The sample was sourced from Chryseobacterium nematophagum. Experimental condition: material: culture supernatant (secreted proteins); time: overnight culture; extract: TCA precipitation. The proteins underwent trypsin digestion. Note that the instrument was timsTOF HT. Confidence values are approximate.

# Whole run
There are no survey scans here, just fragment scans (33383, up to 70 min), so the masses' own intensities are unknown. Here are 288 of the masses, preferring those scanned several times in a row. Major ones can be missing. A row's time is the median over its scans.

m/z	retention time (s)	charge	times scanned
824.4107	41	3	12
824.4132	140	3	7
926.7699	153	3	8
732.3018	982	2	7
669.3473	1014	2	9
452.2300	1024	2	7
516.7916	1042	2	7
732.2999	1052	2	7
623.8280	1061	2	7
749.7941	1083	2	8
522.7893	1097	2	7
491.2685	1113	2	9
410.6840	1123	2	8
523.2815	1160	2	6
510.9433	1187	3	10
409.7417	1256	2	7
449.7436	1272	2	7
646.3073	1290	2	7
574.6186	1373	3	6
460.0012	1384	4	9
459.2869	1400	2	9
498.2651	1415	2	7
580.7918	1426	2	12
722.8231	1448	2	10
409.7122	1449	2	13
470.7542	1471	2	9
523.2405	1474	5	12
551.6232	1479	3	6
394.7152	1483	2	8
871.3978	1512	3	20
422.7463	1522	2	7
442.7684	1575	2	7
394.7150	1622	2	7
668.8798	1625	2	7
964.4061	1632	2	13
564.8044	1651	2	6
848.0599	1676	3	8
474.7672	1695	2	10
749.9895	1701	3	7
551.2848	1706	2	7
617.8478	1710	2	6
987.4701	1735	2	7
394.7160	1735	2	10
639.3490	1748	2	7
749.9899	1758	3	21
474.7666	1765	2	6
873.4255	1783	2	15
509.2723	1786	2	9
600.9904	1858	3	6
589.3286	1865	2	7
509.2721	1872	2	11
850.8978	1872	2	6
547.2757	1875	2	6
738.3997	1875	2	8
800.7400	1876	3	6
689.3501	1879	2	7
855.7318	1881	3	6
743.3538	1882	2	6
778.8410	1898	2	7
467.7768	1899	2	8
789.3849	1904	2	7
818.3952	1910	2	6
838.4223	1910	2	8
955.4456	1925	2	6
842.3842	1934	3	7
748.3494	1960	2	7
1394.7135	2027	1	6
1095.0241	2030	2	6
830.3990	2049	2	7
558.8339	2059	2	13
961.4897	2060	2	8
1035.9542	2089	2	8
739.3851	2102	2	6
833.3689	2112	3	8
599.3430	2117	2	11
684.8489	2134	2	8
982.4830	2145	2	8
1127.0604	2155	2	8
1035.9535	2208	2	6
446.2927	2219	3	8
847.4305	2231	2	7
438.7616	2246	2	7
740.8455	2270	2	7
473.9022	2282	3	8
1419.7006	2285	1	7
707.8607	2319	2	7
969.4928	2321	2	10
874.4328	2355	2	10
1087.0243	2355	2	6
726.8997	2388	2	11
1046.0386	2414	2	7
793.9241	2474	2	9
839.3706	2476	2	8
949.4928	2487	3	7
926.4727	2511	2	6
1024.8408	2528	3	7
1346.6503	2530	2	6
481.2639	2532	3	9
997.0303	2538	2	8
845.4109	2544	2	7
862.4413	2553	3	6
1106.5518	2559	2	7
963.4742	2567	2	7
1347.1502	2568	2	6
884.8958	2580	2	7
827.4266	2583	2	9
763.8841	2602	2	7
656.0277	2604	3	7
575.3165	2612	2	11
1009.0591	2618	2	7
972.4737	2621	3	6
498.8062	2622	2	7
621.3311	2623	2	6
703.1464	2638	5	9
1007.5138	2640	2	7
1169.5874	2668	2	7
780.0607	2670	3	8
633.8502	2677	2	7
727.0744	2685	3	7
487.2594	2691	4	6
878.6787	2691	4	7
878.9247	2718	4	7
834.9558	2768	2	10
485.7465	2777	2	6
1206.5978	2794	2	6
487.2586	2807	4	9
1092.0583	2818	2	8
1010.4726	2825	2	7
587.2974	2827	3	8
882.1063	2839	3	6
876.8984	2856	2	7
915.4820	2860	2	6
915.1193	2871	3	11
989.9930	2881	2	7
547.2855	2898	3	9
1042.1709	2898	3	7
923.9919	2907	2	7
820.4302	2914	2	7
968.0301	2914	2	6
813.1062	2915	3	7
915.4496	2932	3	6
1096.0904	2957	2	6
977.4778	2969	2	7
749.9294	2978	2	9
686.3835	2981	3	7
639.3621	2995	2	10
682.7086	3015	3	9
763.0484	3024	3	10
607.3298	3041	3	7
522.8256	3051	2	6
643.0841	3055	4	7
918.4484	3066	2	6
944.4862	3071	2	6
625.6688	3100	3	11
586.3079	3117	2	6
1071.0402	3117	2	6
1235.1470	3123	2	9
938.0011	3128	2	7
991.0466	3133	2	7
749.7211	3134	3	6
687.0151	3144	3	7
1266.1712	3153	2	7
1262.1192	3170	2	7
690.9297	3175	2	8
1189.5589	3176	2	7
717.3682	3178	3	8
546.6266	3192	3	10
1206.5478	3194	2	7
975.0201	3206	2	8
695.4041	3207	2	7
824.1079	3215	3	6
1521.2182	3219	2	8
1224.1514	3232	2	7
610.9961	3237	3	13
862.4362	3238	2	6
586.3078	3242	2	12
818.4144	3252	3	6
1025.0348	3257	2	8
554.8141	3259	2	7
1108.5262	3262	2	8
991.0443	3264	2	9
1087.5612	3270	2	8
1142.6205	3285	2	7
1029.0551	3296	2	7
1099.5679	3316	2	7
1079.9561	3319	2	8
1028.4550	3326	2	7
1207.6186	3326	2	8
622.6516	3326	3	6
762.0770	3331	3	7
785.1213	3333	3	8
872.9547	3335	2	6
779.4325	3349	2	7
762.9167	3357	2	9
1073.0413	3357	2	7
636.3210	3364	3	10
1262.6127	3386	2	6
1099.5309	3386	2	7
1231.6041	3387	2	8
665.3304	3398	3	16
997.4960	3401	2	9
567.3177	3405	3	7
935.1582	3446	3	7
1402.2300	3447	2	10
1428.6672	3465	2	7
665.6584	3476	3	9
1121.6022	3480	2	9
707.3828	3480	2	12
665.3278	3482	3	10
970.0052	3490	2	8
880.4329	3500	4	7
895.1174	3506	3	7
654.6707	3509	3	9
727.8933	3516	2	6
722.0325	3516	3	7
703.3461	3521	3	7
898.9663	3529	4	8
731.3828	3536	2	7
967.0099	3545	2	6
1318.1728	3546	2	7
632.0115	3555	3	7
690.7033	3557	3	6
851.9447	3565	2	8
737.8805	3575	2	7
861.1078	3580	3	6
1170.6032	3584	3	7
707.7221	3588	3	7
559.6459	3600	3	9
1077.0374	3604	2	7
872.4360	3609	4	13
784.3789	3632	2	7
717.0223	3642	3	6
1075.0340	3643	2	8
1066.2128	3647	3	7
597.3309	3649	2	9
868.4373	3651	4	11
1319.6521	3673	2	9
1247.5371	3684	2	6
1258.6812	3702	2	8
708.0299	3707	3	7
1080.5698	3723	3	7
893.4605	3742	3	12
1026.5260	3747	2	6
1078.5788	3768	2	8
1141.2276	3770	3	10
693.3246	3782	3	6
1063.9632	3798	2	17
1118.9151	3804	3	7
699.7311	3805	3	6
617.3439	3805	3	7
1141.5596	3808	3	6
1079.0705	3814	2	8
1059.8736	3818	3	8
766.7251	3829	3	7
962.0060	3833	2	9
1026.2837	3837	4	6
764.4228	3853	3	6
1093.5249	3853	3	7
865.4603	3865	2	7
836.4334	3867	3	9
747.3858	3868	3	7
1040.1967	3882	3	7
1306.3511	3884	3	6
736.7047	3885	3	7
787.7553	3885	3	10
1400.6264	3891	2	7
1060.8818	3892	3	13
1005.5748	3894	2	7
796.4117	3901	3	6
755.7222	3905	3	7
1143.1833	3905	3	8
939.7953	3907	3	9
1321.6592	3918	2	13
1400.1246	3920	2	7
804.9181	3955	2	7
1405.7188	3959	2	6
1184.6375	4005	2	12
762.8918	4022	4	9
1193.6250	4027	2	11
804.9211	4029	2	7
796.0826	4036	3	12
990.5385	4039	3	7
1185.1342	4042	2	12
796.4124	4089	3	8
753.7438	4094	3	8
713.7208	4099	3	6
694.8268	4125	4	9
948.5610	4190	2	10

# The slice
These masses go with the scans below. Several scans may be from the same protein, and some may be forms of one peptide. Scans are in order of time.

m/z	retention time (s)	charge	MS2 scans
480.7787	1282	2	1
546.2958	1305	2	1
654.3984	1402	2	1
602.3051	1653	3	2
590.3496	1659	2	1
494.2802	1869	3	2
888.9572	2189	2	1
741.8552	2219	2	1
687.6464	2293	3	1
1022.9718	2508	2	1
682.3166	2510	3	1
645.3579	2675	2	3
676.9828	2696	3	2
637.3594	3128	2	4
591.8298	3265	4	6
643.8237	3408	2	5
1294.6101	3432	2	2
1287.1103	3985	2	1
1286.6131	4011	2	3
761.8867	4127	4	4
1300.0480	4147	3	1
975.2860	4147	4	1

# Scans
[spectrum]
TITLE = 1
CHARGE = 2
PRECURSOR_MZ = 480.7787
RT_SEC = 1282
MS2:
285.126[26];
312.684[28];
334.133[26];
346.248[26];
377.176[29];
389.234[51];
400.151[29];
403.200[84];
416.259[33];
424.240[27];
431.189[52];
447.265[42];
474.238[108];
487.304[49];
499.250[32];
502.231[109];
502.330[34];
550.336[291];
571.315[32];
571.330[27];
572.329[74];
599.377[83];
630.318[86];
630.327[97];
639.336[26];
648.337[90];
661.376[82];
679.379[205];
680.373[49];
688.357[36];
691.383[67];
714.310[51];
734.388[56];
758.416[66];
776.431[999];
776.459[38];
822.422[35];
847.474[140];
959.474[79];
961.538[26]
Best match: LAPEGFAKK
Confidence: confident, 99%
Not ruled out: -
Source protein: Hemin-degrading factor (D1632_13115, A0A3M7L732)
Explained peaks: y3 at 346.248; y5 at 550.336; y6 at 679.379; y7 at 776.431; y8 at 847.474; y8^2+ at 424.240; y6-H2O at 661.376; y7-H2O at 758.416; internal PEGFA at 502.231; internal PEGFAK at 630.327
Probable co-eluting peptide: HMMISNVK/2 at m/z 480.24, with b3 at 400.151; y6 at 691.383; b6 at 714.310; y7 at 822.422

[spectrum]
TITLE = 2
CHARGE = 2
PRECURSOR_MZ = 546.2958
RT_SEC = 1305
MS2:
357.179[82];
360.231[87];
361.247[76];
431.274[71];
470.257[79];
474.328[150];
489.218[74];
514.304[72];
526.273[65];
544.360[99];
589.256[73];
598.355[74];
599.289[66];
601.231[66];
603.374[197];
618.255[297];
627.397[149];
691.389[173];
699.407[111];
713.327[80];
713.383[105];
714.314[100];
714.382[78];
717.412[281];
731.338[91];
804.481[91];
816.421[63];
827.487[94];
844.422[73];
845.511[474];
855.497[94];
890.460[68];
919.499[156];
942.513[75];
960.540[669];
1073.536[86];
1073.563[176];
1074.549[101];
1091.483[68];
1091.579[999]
Best match: MDKNEILTK
Confidence: confident, 99%
Not ruled out: -
Source protein: Acyl carrier protein (D1632_03450, A0A3M7LHG2)
Explained peaks: y3 at 361.247; y4 at 474.328; y5 at 603.374; y6 at 717.412; y7 at 845.511; y8 at 960.540; b4 at 489.218; b5 at 618.255; b6 at 731.338; b7 at 844.422; y6-H2O at 699.407; y7-H2O at 827.487; y8-H2O at 942.513; b5-NH3 at 601.231; b6-H2O at 713.327; b6-NH3 at 714.314; precursor at 1091.579; internal NEI at 357.179

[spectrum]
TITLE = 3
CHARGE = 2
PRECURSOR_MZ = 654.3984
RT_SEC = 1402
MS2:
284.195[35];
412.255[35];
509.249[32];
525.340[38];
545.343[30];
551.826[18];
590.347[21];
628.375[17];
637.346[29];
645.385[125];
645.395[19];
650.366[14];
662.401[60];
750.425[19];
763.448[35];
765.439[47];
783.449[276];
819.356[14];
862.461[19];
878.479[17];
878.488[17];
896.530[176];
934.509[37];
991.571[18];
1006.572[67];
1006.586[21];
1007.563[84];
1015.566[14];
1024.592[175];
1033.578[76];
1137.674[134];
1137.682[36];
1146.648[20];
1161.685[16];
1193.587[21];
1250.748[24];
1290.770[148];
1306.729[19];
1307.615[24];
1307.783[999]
Best match: GIIQIHTGNVKK
Confidence: confident, 99%
Not ruled out: -
Source protein: Hemin-degrading factor (D1632_13115, A0A3M7L732)
Explained peaks: y5 at 545.343; y7 at 783.449; y8 at 896.530; y9 at 1024.592; y10 at 1137.674; y11 at 1250.748; b3 at 284.195; b4 at 412.255; b5 at 525.340; b6 at 662.401; b7 at 763.448; b9 at 934.509; b10 at 1033.578; b11 at 1161.685; y6-H2O at 628.375; y7-H2O at 765.439; y9-H2O at 1006.586; y9-NH3 at 1007.563; b10-H2O at 1015.566; precursor-H2O^2+ at 645.385; precursor at 1307.783

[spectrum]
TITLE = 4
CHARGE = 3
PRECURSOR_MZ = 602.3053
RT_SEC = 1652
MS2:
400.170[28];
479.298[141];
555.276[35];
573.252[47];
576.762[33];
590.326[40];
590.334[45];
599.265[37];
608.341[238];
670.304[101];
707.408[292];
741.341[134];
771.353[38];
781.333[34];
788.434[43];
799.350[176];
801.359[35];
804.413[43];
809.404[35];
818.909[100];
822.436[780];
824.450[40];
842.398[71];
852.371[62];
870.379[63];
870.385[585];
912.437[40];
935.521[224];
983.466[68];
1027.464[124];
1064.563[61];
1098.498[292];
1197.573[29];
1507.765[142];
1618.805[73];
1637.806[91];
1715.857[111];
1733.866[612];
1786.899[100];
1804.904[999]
Best match: APEKEDAEIDVEGFKK
Confidence: confident, 99%
Not ruled out: -
Source protein: Hemin-degrading factor (D1632_13115, A0A3M7L732)
Explained peaks: y4 at 479.298; y5 at 608.341; y6 at 707.408; y7 at 822.436; y8 at 935.521; y9 at 1064.563; y13 at 1507.765; y14^2+ at 818.909; y15 at 1733.866; b5 at 555.276; b6 at 670.304; b7 at 741.341; b8 at 870.385; b9 at 983.466; b10 at 1098.498; b11 at 1197.573; y5-H2O at 590.326; y14-H2O at 1618.805; y15-H2O at 1715.857; b8-H2O at 852.371; precursor at 1804.904; internal PEKED at 599.265

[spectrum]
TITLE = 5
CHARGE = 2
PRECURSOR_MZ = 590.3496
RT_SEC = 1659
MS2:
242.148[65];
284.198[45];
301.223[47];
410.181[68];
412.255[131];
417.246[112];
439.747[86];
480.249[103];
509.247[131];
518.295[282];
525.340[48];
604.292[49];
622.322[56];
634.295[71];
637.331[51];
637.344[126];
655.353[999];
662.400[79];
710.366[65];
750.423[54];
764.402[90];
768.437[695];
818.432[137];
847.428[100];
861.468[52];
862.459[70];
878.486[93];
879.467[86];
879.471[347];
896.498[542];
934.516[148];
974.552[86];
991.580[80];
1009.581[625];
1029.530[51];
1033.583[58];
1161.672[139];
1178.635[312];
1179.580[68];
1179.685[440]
Compared with scan 3, this peptide measures about 128.10 Da lighter. The peaks in common include scan 3's b3, b4, b5, b6, b9 and b10. Moved by the same mass: that scan's y5 to 417.246 (y4 here), y7 to 655.353 (y6 here), y8 to 768.437 (y7 here), y9 to 896.498 (y8 here), y10 to 1009.581 (y9 here).
Best match: GIIQIHTGNVK
Confidence: confident, 99%
Not ruled out: -
Source protein: Hemin-degrading factor (D1632_13115, A0A3M7L732)
Explained peaks: y4 at 417.246; y5 at 518.295; y6 at 655.353; y7 at 768.437; y8 at 896.498; y9 at 1009.581; b3 at 284.198; b4 at 412.255; b5 at 525.340; b6 at 662.400; b9 at 934.516; b10 at 1033.583; y6-H2O at 637.344; y7-H2O at 750.423; y8-H2O at 878.486; y8-NH3 at 879.467; y8-H2O^2+ at 439.747; precursor at 1179.685; internal HTGN at 410.181

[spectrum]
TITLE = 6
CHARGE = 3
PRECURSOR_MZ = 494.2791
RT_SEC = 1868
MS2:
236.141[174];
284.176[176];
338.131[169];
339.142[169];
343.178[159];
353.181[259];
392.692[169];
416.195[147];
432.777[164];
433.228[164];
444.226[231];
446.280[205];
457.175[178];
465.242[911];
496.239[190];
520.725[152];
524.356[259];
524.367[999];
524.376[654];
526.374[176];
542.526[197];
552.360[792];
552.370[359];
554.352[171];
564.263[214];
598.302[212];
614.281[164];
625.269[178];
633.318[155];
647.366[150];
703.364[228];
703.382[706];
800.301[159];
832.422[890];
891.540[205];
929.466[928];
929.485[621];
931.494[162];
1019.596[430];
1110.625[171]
Best match: RKPGIPELQEWK
Confidence: probable, 90%
Not ruled out: -
Source protein: Hemin-degrading factor (D1632_13115, A0A3M7L732)
Explained peaks: y5 at 703.382; y6 at 832.422; y7 at 929.466; y7^2+ at 465.242; b5 at 552.360; b8 at 891.540; b8^2+ at 446.280; b9 at 1019.596; y3-H2O at 444.226; a5 at 524.367

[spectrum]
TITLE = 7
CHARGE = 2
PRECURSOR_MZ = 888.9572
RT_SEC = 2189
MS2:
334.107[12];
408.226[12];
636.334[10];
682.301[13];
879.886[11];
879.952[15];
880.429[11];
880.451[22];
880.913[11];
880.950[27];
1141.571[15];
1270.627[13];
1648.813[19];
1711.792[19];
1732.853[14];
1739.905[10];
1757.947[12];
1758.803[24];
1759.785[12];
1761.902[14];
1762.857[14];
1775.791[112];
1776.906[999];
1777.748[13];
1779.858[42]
Best match: KPTEDGEVTAIEVFNK
Confidence: probable, 90%
Not ruled out: -
Source protein: Hemin-degrading factor (D1632_13115, A0A3M7L732)
Explained peaks: y3 at 408.226; y5 at 636.334; y15 at 1648.813; b11 at 1141.571; b12 at 1270.627; precursor-H2O^2+ at 879.952; precursor-NH3^2+ at 880.451; precursor at 1776.906; precursor-NH3^2+ M+1 at 880.950

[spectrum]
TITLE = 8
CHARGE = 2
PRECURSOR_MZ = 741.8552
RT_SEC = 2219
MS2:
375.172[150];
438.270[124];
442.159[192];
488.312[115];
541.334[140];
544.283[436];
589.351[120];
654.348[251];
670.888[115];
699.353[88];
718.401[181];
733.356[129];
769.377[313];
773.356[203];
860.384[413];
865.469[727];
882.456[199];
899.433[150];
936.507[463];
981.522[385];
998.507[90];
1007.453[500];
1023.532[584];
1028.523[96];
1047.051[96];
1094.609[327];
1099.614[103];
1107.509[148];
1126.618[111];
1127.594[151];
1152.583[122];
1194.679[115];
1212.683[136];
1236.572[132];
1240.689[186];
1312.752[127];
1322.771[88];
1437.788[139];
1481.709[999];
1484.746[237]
Best match: ESNESAFETIVEK
Confidence: confident, 99%
Not ruled out: -
Source protein: Hemin-degrading factor (D1632_13115, A0A3M7L732)
Explained peaks: y4 at 488.312; y6 at 718.401; y7 at 865.469; y8 at 936.507; y9 at 1023.532; y10 at 1152.583; b4-H2O at 442.159
Probable co-eluting peptide: MIEVFSNDPANSR/2 at m/z 740.35, with y5 at 544.283; y7 at 773.356; y8 at 860.384; y9 at 1007.453

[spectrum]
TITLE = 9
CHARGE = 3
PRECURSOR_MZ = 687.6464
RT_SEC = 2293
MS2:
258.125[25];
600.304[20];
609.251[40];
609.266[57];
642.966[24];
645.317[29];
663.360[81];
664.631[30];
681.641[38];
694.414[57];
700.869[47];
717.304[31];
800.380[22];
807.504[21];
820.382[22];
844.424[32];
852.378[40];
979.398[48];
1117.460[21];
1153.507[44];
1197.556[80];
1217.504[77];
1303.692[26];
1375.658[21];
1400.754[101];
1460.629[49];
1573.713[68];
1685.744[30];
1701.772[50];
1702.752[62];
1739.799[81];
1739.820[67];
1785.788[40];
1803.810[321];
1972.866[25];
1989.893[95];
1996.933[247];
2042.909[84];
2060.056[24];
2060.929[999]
Best match: AWTELKDTHDFFM[+15.9949]M[+15.9949]TR
Confidence: confident, 99%
Not ruled out: -
Source protein: Hemin-degrading factor (D1632_13115, A0A3M7L732)
Explained peaks: y5 at 717.304; y7 at 979.398; y9 at 1217.504; y9^2+ at 609.251; y11 at 1460.629; y12 at 1573.713; y13 at 1702.752; y14 at 1803.810; y15 at 1989.893; b2 at 258.125; b7 at 844.424; b10 at 1197.556; b14 at 1785.788; y6-CH4SO at 800.380; y9-CH4SO at 1153.507; y13-NH3 at 1685.744; y14-CH4SO at 1739.799; y15-NH3 at 1972.866; precursor-H2O^3+ at 681.641; precursor at 2060.929

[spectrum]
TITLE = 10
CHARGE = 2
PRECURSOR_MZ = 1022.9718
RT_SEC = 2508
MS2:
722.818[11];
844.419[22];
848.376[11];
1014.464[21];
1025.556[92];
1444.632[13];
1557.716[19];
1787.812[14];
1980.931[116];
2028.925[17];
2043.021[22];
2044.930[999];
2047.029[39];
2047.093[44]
Best match: AWTELKDTHDFFM[+15.9949]MTR
Confidence: possible, 45%
Not ruled out: AWTELKDTHDFFMM[+15.9949]TR - possible, 40%
Source protein: Hemin-degrading factor (D1632_13115, A0A3M7L732)
Explained peaks, taking the likeliest candidate: y6 at 848.376; y11 at 1444.632; y11^2+ at 722.818; y12 at 1557.716; y14 at 1787.812; b7 at 844.419; precursor at 2044.930

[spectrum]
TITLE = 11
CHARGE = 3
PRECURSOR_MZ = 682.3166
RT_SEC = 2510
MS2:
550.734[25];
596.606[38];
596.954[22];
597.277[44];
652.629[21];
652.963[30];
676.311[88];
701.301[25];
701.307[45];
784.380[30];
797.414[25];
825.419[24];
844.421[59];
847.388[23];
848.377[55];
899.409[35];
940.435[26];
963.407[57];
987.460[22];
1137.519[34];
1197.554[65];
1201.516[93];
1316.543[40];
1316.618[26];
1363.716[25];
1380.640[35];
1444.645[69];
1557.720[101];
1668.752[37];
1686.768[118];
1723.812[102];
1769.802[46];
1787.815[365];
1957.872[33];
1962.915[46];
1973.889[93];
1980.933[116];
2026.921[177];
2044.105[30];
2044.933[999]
Compared with scan 9, this peptide measures about 15.99 Da lighter. Recurring here: that scan's b7 and b10. Moved by the same mass: scan 9's y5 to 701.307, y7 to 963.407, y9 to 1201.516, y11 to 1444.645, y12 to 1557.720.
Best match: AWTELKDTHDFFMM[+15.9949]TR
Confidence: possible, 50%
Not ruled out: AWTELKDTHDFFM[+15.9949]MTR - possible, 50%
Source protein: Hemin-degrading factor (D1632_13115, A0A3M7L732)
Explained peaks, taking the likeliest candidate: y5 at 701.307; y6 at 848.377; y7 at 963.407; y8^2+ at 550.734; y9 at 1201.516; y10 at 1316.543; y11 at 1444.645; y12 at 1557.720; y13 at 1686.768; y14 at 1787.815; y14^3+ at 596.606; y15 at 1973.889; y15^2+ at 987.460; b7 at 844.421; b10 at 1197.554; y6-CH4SO at 784.380; y7-CH4SO at 899.409; y9-CH4SO at 1137.519; y11-CH4SO at 1380.640; y13-H2O at 1668.752; y14-CH4SO at 1723.812; y14-H2O at 1769.802; precursor-H2O^3+ at 676.311; precursor at 2044.933

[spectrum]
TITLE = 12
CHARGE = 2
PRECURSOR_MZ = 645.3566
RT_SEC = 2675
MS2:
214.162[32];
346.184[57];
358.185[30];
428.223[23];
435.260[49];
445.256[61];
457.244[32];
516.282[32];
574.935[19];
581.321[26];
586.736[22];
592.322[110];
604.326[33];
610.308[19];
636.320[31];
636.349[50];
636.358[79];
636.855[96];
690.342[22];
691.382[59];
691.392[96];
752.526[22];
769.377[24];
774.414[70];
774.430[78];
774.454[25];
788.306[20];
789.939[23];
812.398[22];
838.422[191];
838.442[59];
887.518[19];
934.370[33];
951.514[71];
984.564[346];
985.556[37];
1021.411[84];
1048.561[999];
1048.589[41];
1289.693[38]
Best match: QIPIM[+15.9949]VFVGNR
Confidence: confident, 99%
Not ruled out: -
Source protein: Hemin-degrading factor (D1632_13115, A0A3M7L732)
Explained peaks: y3 at 346.184; y4 at 445.256; y5 at 592.322; y6 at 691.392; y7 at 838.422; y8 at 951.514; y9 at 1048.561; y10^2+ at 581.321; y4-NH3 at 428.223; y7-CH4SO at 774.430; y8-CH4SO at 887.518; y9-CH4SO at 984.564; b4-NH3 at 435.260; precursor-H2O^2+ at 636.349

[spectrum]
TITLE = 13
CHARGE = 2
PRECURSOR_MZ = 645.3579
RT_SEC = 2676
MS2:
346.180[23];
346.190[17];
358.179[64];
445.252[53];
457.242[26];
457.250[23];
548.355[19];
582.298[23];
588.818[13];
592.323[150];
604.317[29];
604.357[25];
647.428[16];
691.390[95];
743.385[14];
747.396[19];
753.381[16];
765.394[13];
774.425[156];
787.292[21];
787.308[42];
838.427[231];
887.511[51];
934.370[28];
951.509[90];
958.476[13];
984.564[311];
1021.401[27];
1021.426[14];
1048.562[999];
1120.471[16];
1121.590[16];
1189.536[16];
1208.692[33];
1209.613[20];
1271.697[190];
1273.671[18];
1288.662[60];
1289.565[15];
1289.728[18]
Same precursor as scan 12 and at about the same time. Shared peaks include that scan's y4, y5, y6, y7, y8 and y9.
Best match: QIPIM[+15.9949]VFVGNR
Confidence: confident, 99%
Not ruled out: -
Source protein: Hemin-degrading factor (D1632_13115, A0A3M7L732)
Explained peaks: y4 at 445.252; y5 at 592.323; y6 at 691.390; y7 at 838.427; y8 at 951.509; y9 at 1048.562; y7-CH4SO at 774.425; y8-CH4SO at 887.511; y9-CH4SO at 984.564; b5-NH3 at 582.298; internal PIM[+15.9949] at 358.179; internal PIM[+15.9949]V at 457.250; internal PIM[+15.9949]VF at 604.317

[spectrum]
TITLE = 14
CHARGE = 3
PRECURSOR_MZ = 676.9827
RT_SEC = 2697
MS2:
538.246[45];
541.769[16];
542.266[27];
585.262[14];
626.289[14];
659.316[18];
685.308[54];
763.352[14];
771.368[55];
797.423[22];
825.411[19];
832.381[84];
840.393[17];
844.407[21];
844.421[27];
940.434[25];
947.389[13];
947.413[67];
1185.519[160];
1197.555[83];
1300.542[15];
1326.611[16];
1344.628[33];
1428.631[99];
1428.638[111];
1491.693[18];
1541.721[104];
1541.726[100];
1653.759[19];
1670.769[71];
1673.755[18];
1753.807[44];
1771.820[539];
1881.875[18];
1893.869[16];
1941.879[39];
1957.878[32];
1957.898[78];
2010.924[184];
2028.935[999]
Compared with scan 9, this peptide measures about 31.99 Da lighter. Recurring here: scan 9's b7 and b10. Moved by the same mass: that scan's y7 to 947.413, y9 to 1185.519, y11 to 1428.638, y12 to 1541.726, y13 to 1670.769.
Best match: AWTELKDTHDFFMMTR
Confidence: confident, 99%
Not ruled out: -
Source protein: Hemin-degrading factor (D1632_13115, A0A3M7L732)
Explained peaks: y4 at 538.246; y6 at 832.381; y7 at 947.413; y9 at 1185.519; y10 at 1300.542; y11 at 1428.638; y12 at 1541.726; y12^2+ at 771.368; y13 at 1670.769; y14 at 1771.820; y15 at 1957.898; b7 at 844.421; b9^2+ at 541.769; b10 at 1197.555; b11 at 1344.628; b12 at 1491.693; y13-NH3 at 1653.759; y14-H2O at 1753.807; b11-H2O at 1326.611; precursor at 2028.935

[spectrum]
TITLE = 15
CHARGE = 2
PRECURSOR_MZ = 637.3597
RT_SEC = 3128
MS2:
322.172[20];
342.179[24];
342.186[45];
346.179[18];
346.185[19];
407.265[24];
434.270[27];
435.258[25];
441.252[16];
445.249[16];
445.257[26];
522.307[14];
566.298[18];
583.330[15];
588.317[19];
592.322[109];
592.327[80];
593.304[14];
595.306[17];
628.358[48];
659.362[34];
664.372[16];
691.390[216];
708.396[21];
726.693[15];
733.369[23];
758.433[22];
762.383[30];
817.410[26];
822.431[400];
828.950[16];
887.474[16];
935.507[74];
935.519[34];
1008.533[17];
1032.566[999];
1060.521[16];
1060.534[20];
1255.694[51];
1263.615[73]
Against scan 12, this peptide measures about 15.99 Da lighter. Shared peaks include scan 12's y3, y4, y5 and y6. Shifted by that mass: scan 12's y7 to 822.431, y8 to 935.507, y9 to 1032.566.
Best match: QIPIMVFVGNR
Confidence: confident, 99%
Not ruled out: -
Source protein: Hemin-degrading factor (D1632_13115, A0A3M7L732)
Explained peaks: y3 at 346.185; y4 at 445.249; y5 at 592.322; y6 at 691.390; y7 at 822.431; y8 at 935.507; y9 at 1032.566; b5 at 583.330; b3-NH3 at 322.172; b4-NH3 at 435.258; b5-NH3 at 566.298; precursor-H2O^2+ at 628.358; internal PIM at 342.186; internal PIMV at 441.252

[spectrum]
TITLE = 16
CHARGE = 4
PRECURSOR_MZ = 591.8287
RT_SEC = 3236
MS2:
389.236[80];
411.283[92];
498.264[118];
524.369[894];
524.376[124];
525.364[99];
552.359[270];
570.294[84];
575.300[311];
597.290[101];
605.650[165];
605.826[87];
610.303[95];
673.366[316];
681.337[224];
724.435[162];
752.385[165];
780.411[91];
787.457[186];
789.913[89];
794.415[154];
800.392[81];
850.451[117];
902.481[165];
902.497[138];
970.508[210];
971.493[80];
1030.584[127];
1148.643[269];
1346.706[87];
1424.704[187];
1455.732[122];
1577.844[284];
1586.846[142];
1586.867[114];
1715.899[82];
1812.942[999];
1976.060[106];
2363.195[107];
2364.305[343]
Against scan 6, this peptide measures about 883.47 Da heavier. The peaks in common include scan 6's b5. Shifted by that mass: that scan's y5 to 1586.846 (y13 here), y6 to 1715.899 (y14 here), y7 to 1812.942 (y15 here).
Best match: RKPGIPELQEWKDLVADLEK
Confidence: confident, 99%
Not ruled out: -
Source protein: Hemin-degrading factor (D1632_13115, A0A3M7L732)
Explained peaks: y3 at 389.236; y5 at 575.300; y7 at 787.457; y8 at 902.481; y9 at 1030.584; y13 at 1586.846; y14 at 1715.899; y15 at 1812.942; b5 at 552.359; b10 at 1148.643; b13 at 1577.844; b17 at 1976.060; y12-H2O at 1455.732; b13-H2O^2+ at 780.411; a5 at 524.369; precursor at 2364.305; internal PELQE at 597.290

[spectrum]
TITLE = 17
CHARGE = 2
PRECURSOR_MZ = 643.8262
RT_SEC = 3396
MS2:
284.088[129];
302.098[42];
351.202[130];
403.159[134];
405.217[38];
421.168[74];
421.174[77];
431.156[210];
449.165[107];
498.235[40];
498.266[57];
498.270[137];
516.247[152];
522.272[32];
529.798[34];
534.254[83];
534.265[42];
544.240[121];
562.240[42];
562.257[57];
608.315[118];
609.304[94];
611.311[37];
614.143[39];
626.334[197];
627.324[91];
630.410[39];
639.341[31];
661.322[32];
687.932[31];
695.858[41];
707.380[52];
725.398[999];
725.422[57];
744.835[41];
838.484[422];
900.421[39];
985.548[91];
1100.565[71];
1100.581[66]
Best match: EGDFIVQFFGK
Confidence: confident, 99%
Not ruled out: -
Source protein: Hemin-degrading factor (D1632_13115, A0A3M7L732)
Explained peaks: y3 at 351.202; y4 at 498.270; y5 at 626.334; y6 at 725.398; y7 at 838.484; y8 at 985.548; y9 at 1100.581; b3 at 302.098; b4 at 449.165; b5 at 562.257; b6 at 661.322; y5-NH3 at 609.304; b3-H2O at 284.088; b4-H2O at 431.156; b5-H2O at 544.240; a4 at 421.174; a5 at 534.254; internal VQFF at 522.272

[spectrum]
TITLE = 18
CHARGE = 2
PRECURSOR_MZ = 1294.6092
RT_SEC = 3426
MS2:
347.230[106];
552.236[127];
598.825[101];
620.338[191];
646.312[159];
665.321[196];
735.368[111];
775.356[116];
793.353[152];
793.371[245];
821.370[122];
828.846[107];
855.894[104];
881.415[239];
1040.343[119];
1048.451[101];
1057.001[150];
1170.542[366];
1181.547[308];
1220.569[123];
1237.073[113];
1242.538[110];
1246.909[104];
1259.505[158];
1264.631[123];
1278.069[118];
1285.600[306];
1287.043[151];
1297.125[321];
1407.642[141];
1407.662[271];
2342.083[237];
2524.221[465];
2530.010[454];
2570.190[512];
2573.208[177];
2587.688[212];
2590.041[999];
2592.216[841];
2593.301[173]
Best match: FTSSEIQSWQNVGEM[+15.9949]IDC[+57.0215]IVTK
Confidence: probable, 90%
Not ruled out: -
Source protein: Acyl carrier protein (D1632_03450, A0A3M7LHG2)
Explained peaks: y3 at 347.230; y5 at 620.338; y6 at 735.368; y10 at 1181.547; y20^2+ at 1170.542; b5 at 552.236; b6 at 665.321; b7 at 793.371; b12 at 1407.662; b7-H2O at 775.356; precursor-H2O^2+ at 1285.600

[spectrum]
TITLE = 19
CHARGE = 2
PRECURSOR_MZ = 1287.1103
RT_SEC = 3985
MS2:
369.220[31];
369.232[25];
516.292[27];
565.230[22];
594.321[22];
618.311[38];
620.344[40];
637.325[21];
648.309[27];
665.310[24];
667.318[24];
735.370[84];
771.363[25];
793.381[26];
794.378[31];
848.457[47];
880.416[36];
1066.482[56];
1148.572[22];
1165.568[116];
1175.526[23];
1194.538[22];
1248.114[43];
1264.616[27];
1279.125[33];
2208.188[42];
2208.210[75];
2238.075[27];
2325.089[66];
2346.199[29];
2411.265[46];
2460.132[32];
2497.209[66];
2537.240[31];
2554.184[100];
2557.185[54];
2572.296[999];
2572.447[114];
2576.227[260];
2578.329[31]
Compared with scan 18, this peptide measures about 15.00 Da lighter. The peaks in common include that scan's b6, b7, y5 and y6.
Best match: FTSSEIQSWQN[+0.9840]VGEMIDC[+57.0215]IVTK
Confidence: possible, 55%
Not ruled out: FTSSEIQSWQNVGEMIDC[+57.0215]IVTK picked at isotope +1 - unlikely, 35%; FTSSEIQSWQ[+0.9840]NVGEMIDC[+57.0215]IVTK - unlikely, 5%
Source protein: Acyl carrier protein (D1632_03450, A0A3M7LHG2)
Explained peaks, taking the likeliest candidate: y5 at 620.344; y6 at 735.370; y7 at 848.457; y10 at 1165.568; y11 at 1264.616; y19 at 2238.075; y20 at 2325.089; b6 at 665.310; b7 at 793.381; b8 at 880.416; b9 at 1066.482; b10 at 1194.538; a6 at 637.325

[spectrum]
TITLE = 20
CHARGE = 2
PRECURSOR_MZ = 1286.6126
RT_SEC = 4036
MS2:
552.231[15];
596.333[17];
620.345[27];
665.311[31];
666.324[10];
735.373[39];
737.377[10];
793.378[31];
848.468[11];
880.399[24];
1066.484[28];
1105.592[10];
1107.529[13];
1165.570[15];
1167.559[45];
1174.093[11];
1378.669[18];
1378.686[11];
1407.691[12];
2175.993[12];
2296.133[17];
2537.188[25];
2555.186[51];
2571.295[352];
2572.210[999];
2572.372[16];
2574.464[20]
Against scan 18, this peptide measures about 15.99 Da lighter. The peaks in common include scan 18's b5, b6, b7, y5 and y6. Moved by the same mass: scan 18's y10 to 1165.570.
Best match: FTSSEIQSWQNVGEMIDC[+57.0215]IVTK
Confidence: probable, 90%
Not ruled out: -
Source protein: Acyl carrier protein (D1632_03450, A0A3M7LHG2)
Explained peaks: y5 at 620.345; y6 at 735.373; y7 at 848.468; y10 at 1165.570; y12 at 1378.669; b5 at 552.231; b6 at 665.311; b7 at 793.378; b8 at 880.399; b9 at 1066.484; precursor at 2572.210

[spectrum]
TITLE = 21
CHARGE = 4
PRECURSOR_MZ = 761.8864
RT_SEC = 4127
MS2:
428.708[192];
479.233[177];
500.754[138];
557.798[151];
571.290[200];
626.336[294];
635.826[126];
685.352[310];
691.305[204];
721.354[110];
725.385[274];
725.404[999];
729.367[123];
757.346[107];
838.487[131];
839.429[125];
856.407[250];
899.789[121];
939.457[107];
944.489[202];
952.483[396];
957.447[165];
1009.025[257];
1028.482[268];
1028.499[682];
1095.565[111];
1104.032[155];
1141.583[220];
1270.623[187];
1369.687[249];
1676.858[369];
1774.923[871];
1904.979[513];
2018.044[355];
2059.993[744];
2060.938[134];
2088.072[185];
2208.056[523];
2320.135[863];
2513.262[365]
Relative to scan 17, this peptide measures about 1757.88 Da heavier. Recurring here: scan 17's y5, y6 and y7. Shifted by that mass: scan 17's b3 to 2059.993 (b19 here), b5 to 2320.135 (b21 here).
Best match: KPTEDGEVTAIEVFNKEGDFIVQFFGK
Confidence: probable, 90%
Not ruled out: -
Source protein: Hemin-degrading factor (D1632_13115, A0A3M7L732)
Explained peaks: y5 at 626.336; y6 at 725.404; y7 at 838.487; y15 at 1774.923; y16^2+ at 952.483; y17^2+ at 1009.025; y18 at 2088.072; b7 at 757.346; b8 at 856.407; b8^2+ at 428.708; b9 at 957.447; b9^2+ at 479.233; b10 at 1028.482; b11 at 1141.583; b11^2+ at 571.290; b12 at 1270.623; b13 at 1369.687; b13^2+ at 685.352; b17^2+ at 944.489; b19 at 2059.993; b20^2+ at 1104.032; b21 at 2320.135; b9-H2O at 939.457

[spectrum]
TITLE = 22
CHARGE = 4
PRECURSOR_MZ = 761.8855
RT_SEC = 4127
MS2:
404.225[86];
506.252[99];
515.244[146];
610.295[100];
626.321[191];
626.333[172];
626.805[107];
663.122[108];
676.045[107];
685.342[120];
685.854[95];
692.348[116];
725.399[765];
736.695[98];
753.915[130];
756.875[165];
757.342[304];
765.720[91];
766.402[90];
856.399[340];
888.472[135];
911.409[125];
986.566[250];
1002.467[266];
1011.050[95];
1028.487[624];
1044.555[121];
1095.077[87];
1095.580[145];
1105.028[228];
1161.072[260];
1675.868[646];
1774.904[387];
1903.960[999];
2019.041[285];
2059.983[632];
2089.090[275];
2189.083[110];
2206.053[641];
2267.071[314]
Same precursor as scan 21 and at about the same time. Shared peaks include that scan's b7, b8, b10, b13^2+, b19, y5, y6 and y15.
Best match: KPTEDGEVTAIEVFNKEGDFIVQFFGK
Confidence: probable, 90%
Not ruled out: -
Source protein: Hemin-degrading factor (D1632_13115, A0A3M7L732)
Explained peaks: y5 at 626.333; y6 at 725.399; y14 at 1675.868; y15 at 1774.904; y16 at 1903.960; y18^2+ at 1044.555; y19^2+ at 1095.077; b7 at 757.342; b8 at 856.399; b10 at 1028.487; b13^2+ at 685.342; b19 at 2059.983; b12-H2O^2+ at 626.805; b20-H2O at 2189.083; y19^2+ M+1 at 1095.580

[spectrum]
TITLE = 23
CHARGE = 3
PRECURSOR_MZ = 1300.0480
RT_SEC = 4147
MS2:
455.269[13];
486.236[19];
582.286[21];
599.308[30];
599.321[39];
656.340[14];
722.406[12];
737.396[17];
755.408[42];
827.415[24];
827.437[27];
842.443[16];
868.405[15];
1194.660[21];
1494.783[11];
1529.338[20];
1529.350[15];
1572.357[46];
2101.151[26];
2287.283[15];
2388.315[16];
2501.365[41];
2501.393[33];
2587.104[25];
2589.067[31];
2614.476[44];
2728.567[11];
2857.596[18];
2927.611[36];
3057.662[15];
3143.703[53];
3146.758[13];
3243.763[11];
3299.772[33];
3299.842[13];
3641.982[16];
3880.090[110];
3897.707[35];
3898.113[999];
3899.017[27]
Best match: NAATQLGVSEAELLLTSVGDGVTILKPEFQNILTEVK
Confidence: probable, 90%
Not ruled out: -
Source protein: Hemin-degrading factor (D1632_13115, A0A3M7L732)
Explained peaks: y19 at 2101.151; y21 at 2287.283; y22 at 2388.315; y22^2+ at 1194.660; y23 at 2501.393; y24 at 2614.476; y27 at 2927.611; y29 at 3143.703; y29^2+ at 1572.357; y31 at 3299.772; y34 at 3641.982; b5 at 486.236; b6 at 599.321; b7 at 656.340; b8 at 755.408; b9 at 842.443; b6-NH3 at 582.286; b8-H2O at 737.396; precursor at 3898.113

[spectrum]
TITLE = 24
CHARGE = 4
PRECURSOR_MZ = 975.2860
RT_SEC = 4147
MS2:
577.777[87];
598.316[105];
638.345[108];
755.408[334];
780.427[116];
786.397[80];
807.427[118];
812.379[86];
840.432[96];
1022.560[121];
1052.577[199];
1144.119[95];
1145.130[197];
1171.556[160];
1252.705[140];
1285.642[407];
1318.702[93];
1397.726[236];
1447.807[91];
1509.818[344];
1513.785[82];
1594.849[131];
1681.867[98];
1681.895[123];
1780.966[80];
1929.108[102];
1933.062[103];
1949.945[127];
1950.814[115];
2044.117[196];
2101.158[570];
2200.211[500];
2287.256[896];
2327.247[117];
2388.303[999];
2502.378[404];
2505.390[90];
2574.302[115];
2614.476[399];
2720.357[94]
Same neutral mass as scan 23, at another charge and at about the same time. Recurring here: that scan's b8, y19, y21, y22 and y24.
Best match: NAATQLGVSEAELLLTSVGDGVTILKPEFQNILTEVK
Confidence: probable, 90%
Not ruled out: -
Source protein: Hemin-degrading factor (D1632_13115, A0A3M7L732)
Explained peaks: y17 at 1929.108; y18 at 2044.117; y18^2+ at 1022.560; y19 at 2101.158; y20 at 2200.211; y21 at 2287.256; y21^2+ at 1144.119; y22 at 2388.303; y24 at 2614.476; b8 at 755.408; b12 at 1171.556; b14 at 1397.726; b16-NH3 at 1594.849; b17-NH3 at 1681.867

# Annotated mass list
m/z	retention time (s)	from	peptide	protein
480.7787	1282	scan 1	LAPEGFAKK	Hemin-degrading factor (A0A3M7L732)
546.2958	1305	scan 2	MDKNEILTK	Acyl carrier protein (A0A3M7LHG2)
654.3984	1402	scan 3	GIIQIHTGNVKK	Hemin-degrading factor (A0A3M7L732)
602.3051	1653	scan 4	APEKEDAEIDVEGFKK	Hemin-degrading factor (A0A3M7L732)
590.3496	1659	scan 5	GIIQIHTGNVK	Hemin-degrading factor (A0A3M7L732)
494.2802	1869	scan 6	RKPGIPELQEWK	Hemin-degrading factor (A0A3M7L732)
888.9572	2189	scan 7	KPTEDGEVTAIEVFNK	Hemin-degrading factor (A0A3M7L732)
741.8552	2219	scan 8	ESNESAFETIVEK	Hemin-degrading factor (A0A3M7L732)
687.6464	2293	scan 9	AWTELKDTHDFFM[+15.9949]M[+15.9949]TR	Hemin-degrading factor (A0A3M7L732)
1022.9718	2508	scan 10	AWTELKDTHDFFM[+15.9949]MTR (site uncertain)	Hemin-degrading factor (A0A3M7L732)
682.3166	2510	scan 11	AWTELKDTHDFFMM[+15.9949]TR (site uncertain)	Hemin-degrading factor (A0A3M7L732)
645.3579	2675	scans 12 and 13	QIPIM[+15.9949]VFVGNR	Hemin-degrading factor (A0A3M7L732)
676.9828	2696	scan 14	AWTELKDTHDFFMMTR	Hemin-degrading factor (A0A3M7L732)
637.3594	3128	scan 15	QIPIMVFVGNR	Hemin-degrading factor (A0A3M7L732)
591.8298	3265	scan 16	RKPGIPELQEWKDLVADLEK	Hemin-degrading factor (A0A3M7L732)
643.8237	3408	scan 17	EGDFIVQFFGK	Hemin-degrading factor (A0A3M7L732)
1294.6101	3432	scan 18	FTSSEIQSWQNVGEM[+15.9949]IDC[+57.0215]IVTK	Acyl carrier protein (A0A3M7LHG2)
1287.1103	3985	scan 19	FTSSEIQSWQN[+0.9840]VGEMIDC[+57.0215]IVTK (modification uncertain)	Acyl carrier protein (A0A3M7LHG2)
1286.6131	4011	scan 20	FTSSEIQSWQNVGEMIDC[+57.0215]IVTK	Acyl carrier protein (A0A3M7LHG2)
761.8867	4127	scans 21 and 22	KPTEDGEVTAIEVFNKEGDFIVQFFGK	Hemin-degrading factor (A0A3M7L732)
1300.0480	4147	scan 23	NAATQLGVSEAELLLTSVGDGVTILKPEFQNILTEVK	Hemin-degrading factor (A0A3M7L732)
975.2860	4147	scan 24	NAATQLGVSEAELLLTSVGDGVTILKPEFQNILTEVK	Hemin-degrading factor (A0A3M7L732)

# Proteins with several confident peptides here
- Scans 1, 3, 4, 5, 6, 7, 8, 9, 10, 11, 12, 13, 14, 15, 16, 17, 21, 22, 23 and 24: 13 peptides of Hemin-degrading factor (D1632_13115, A0A3M7L732). These scans cover residues 26-62, 143-155, 174-205, 217-225, 242-264 and 296-342 of its 342 residues.
- Scans 2, 18, 19 and 20: 2 peptides of Acyl carrier protein (D1632_03450, A0A3M7LHG2). These scans cover residues 1-9 and 57-78 of its 80 residues.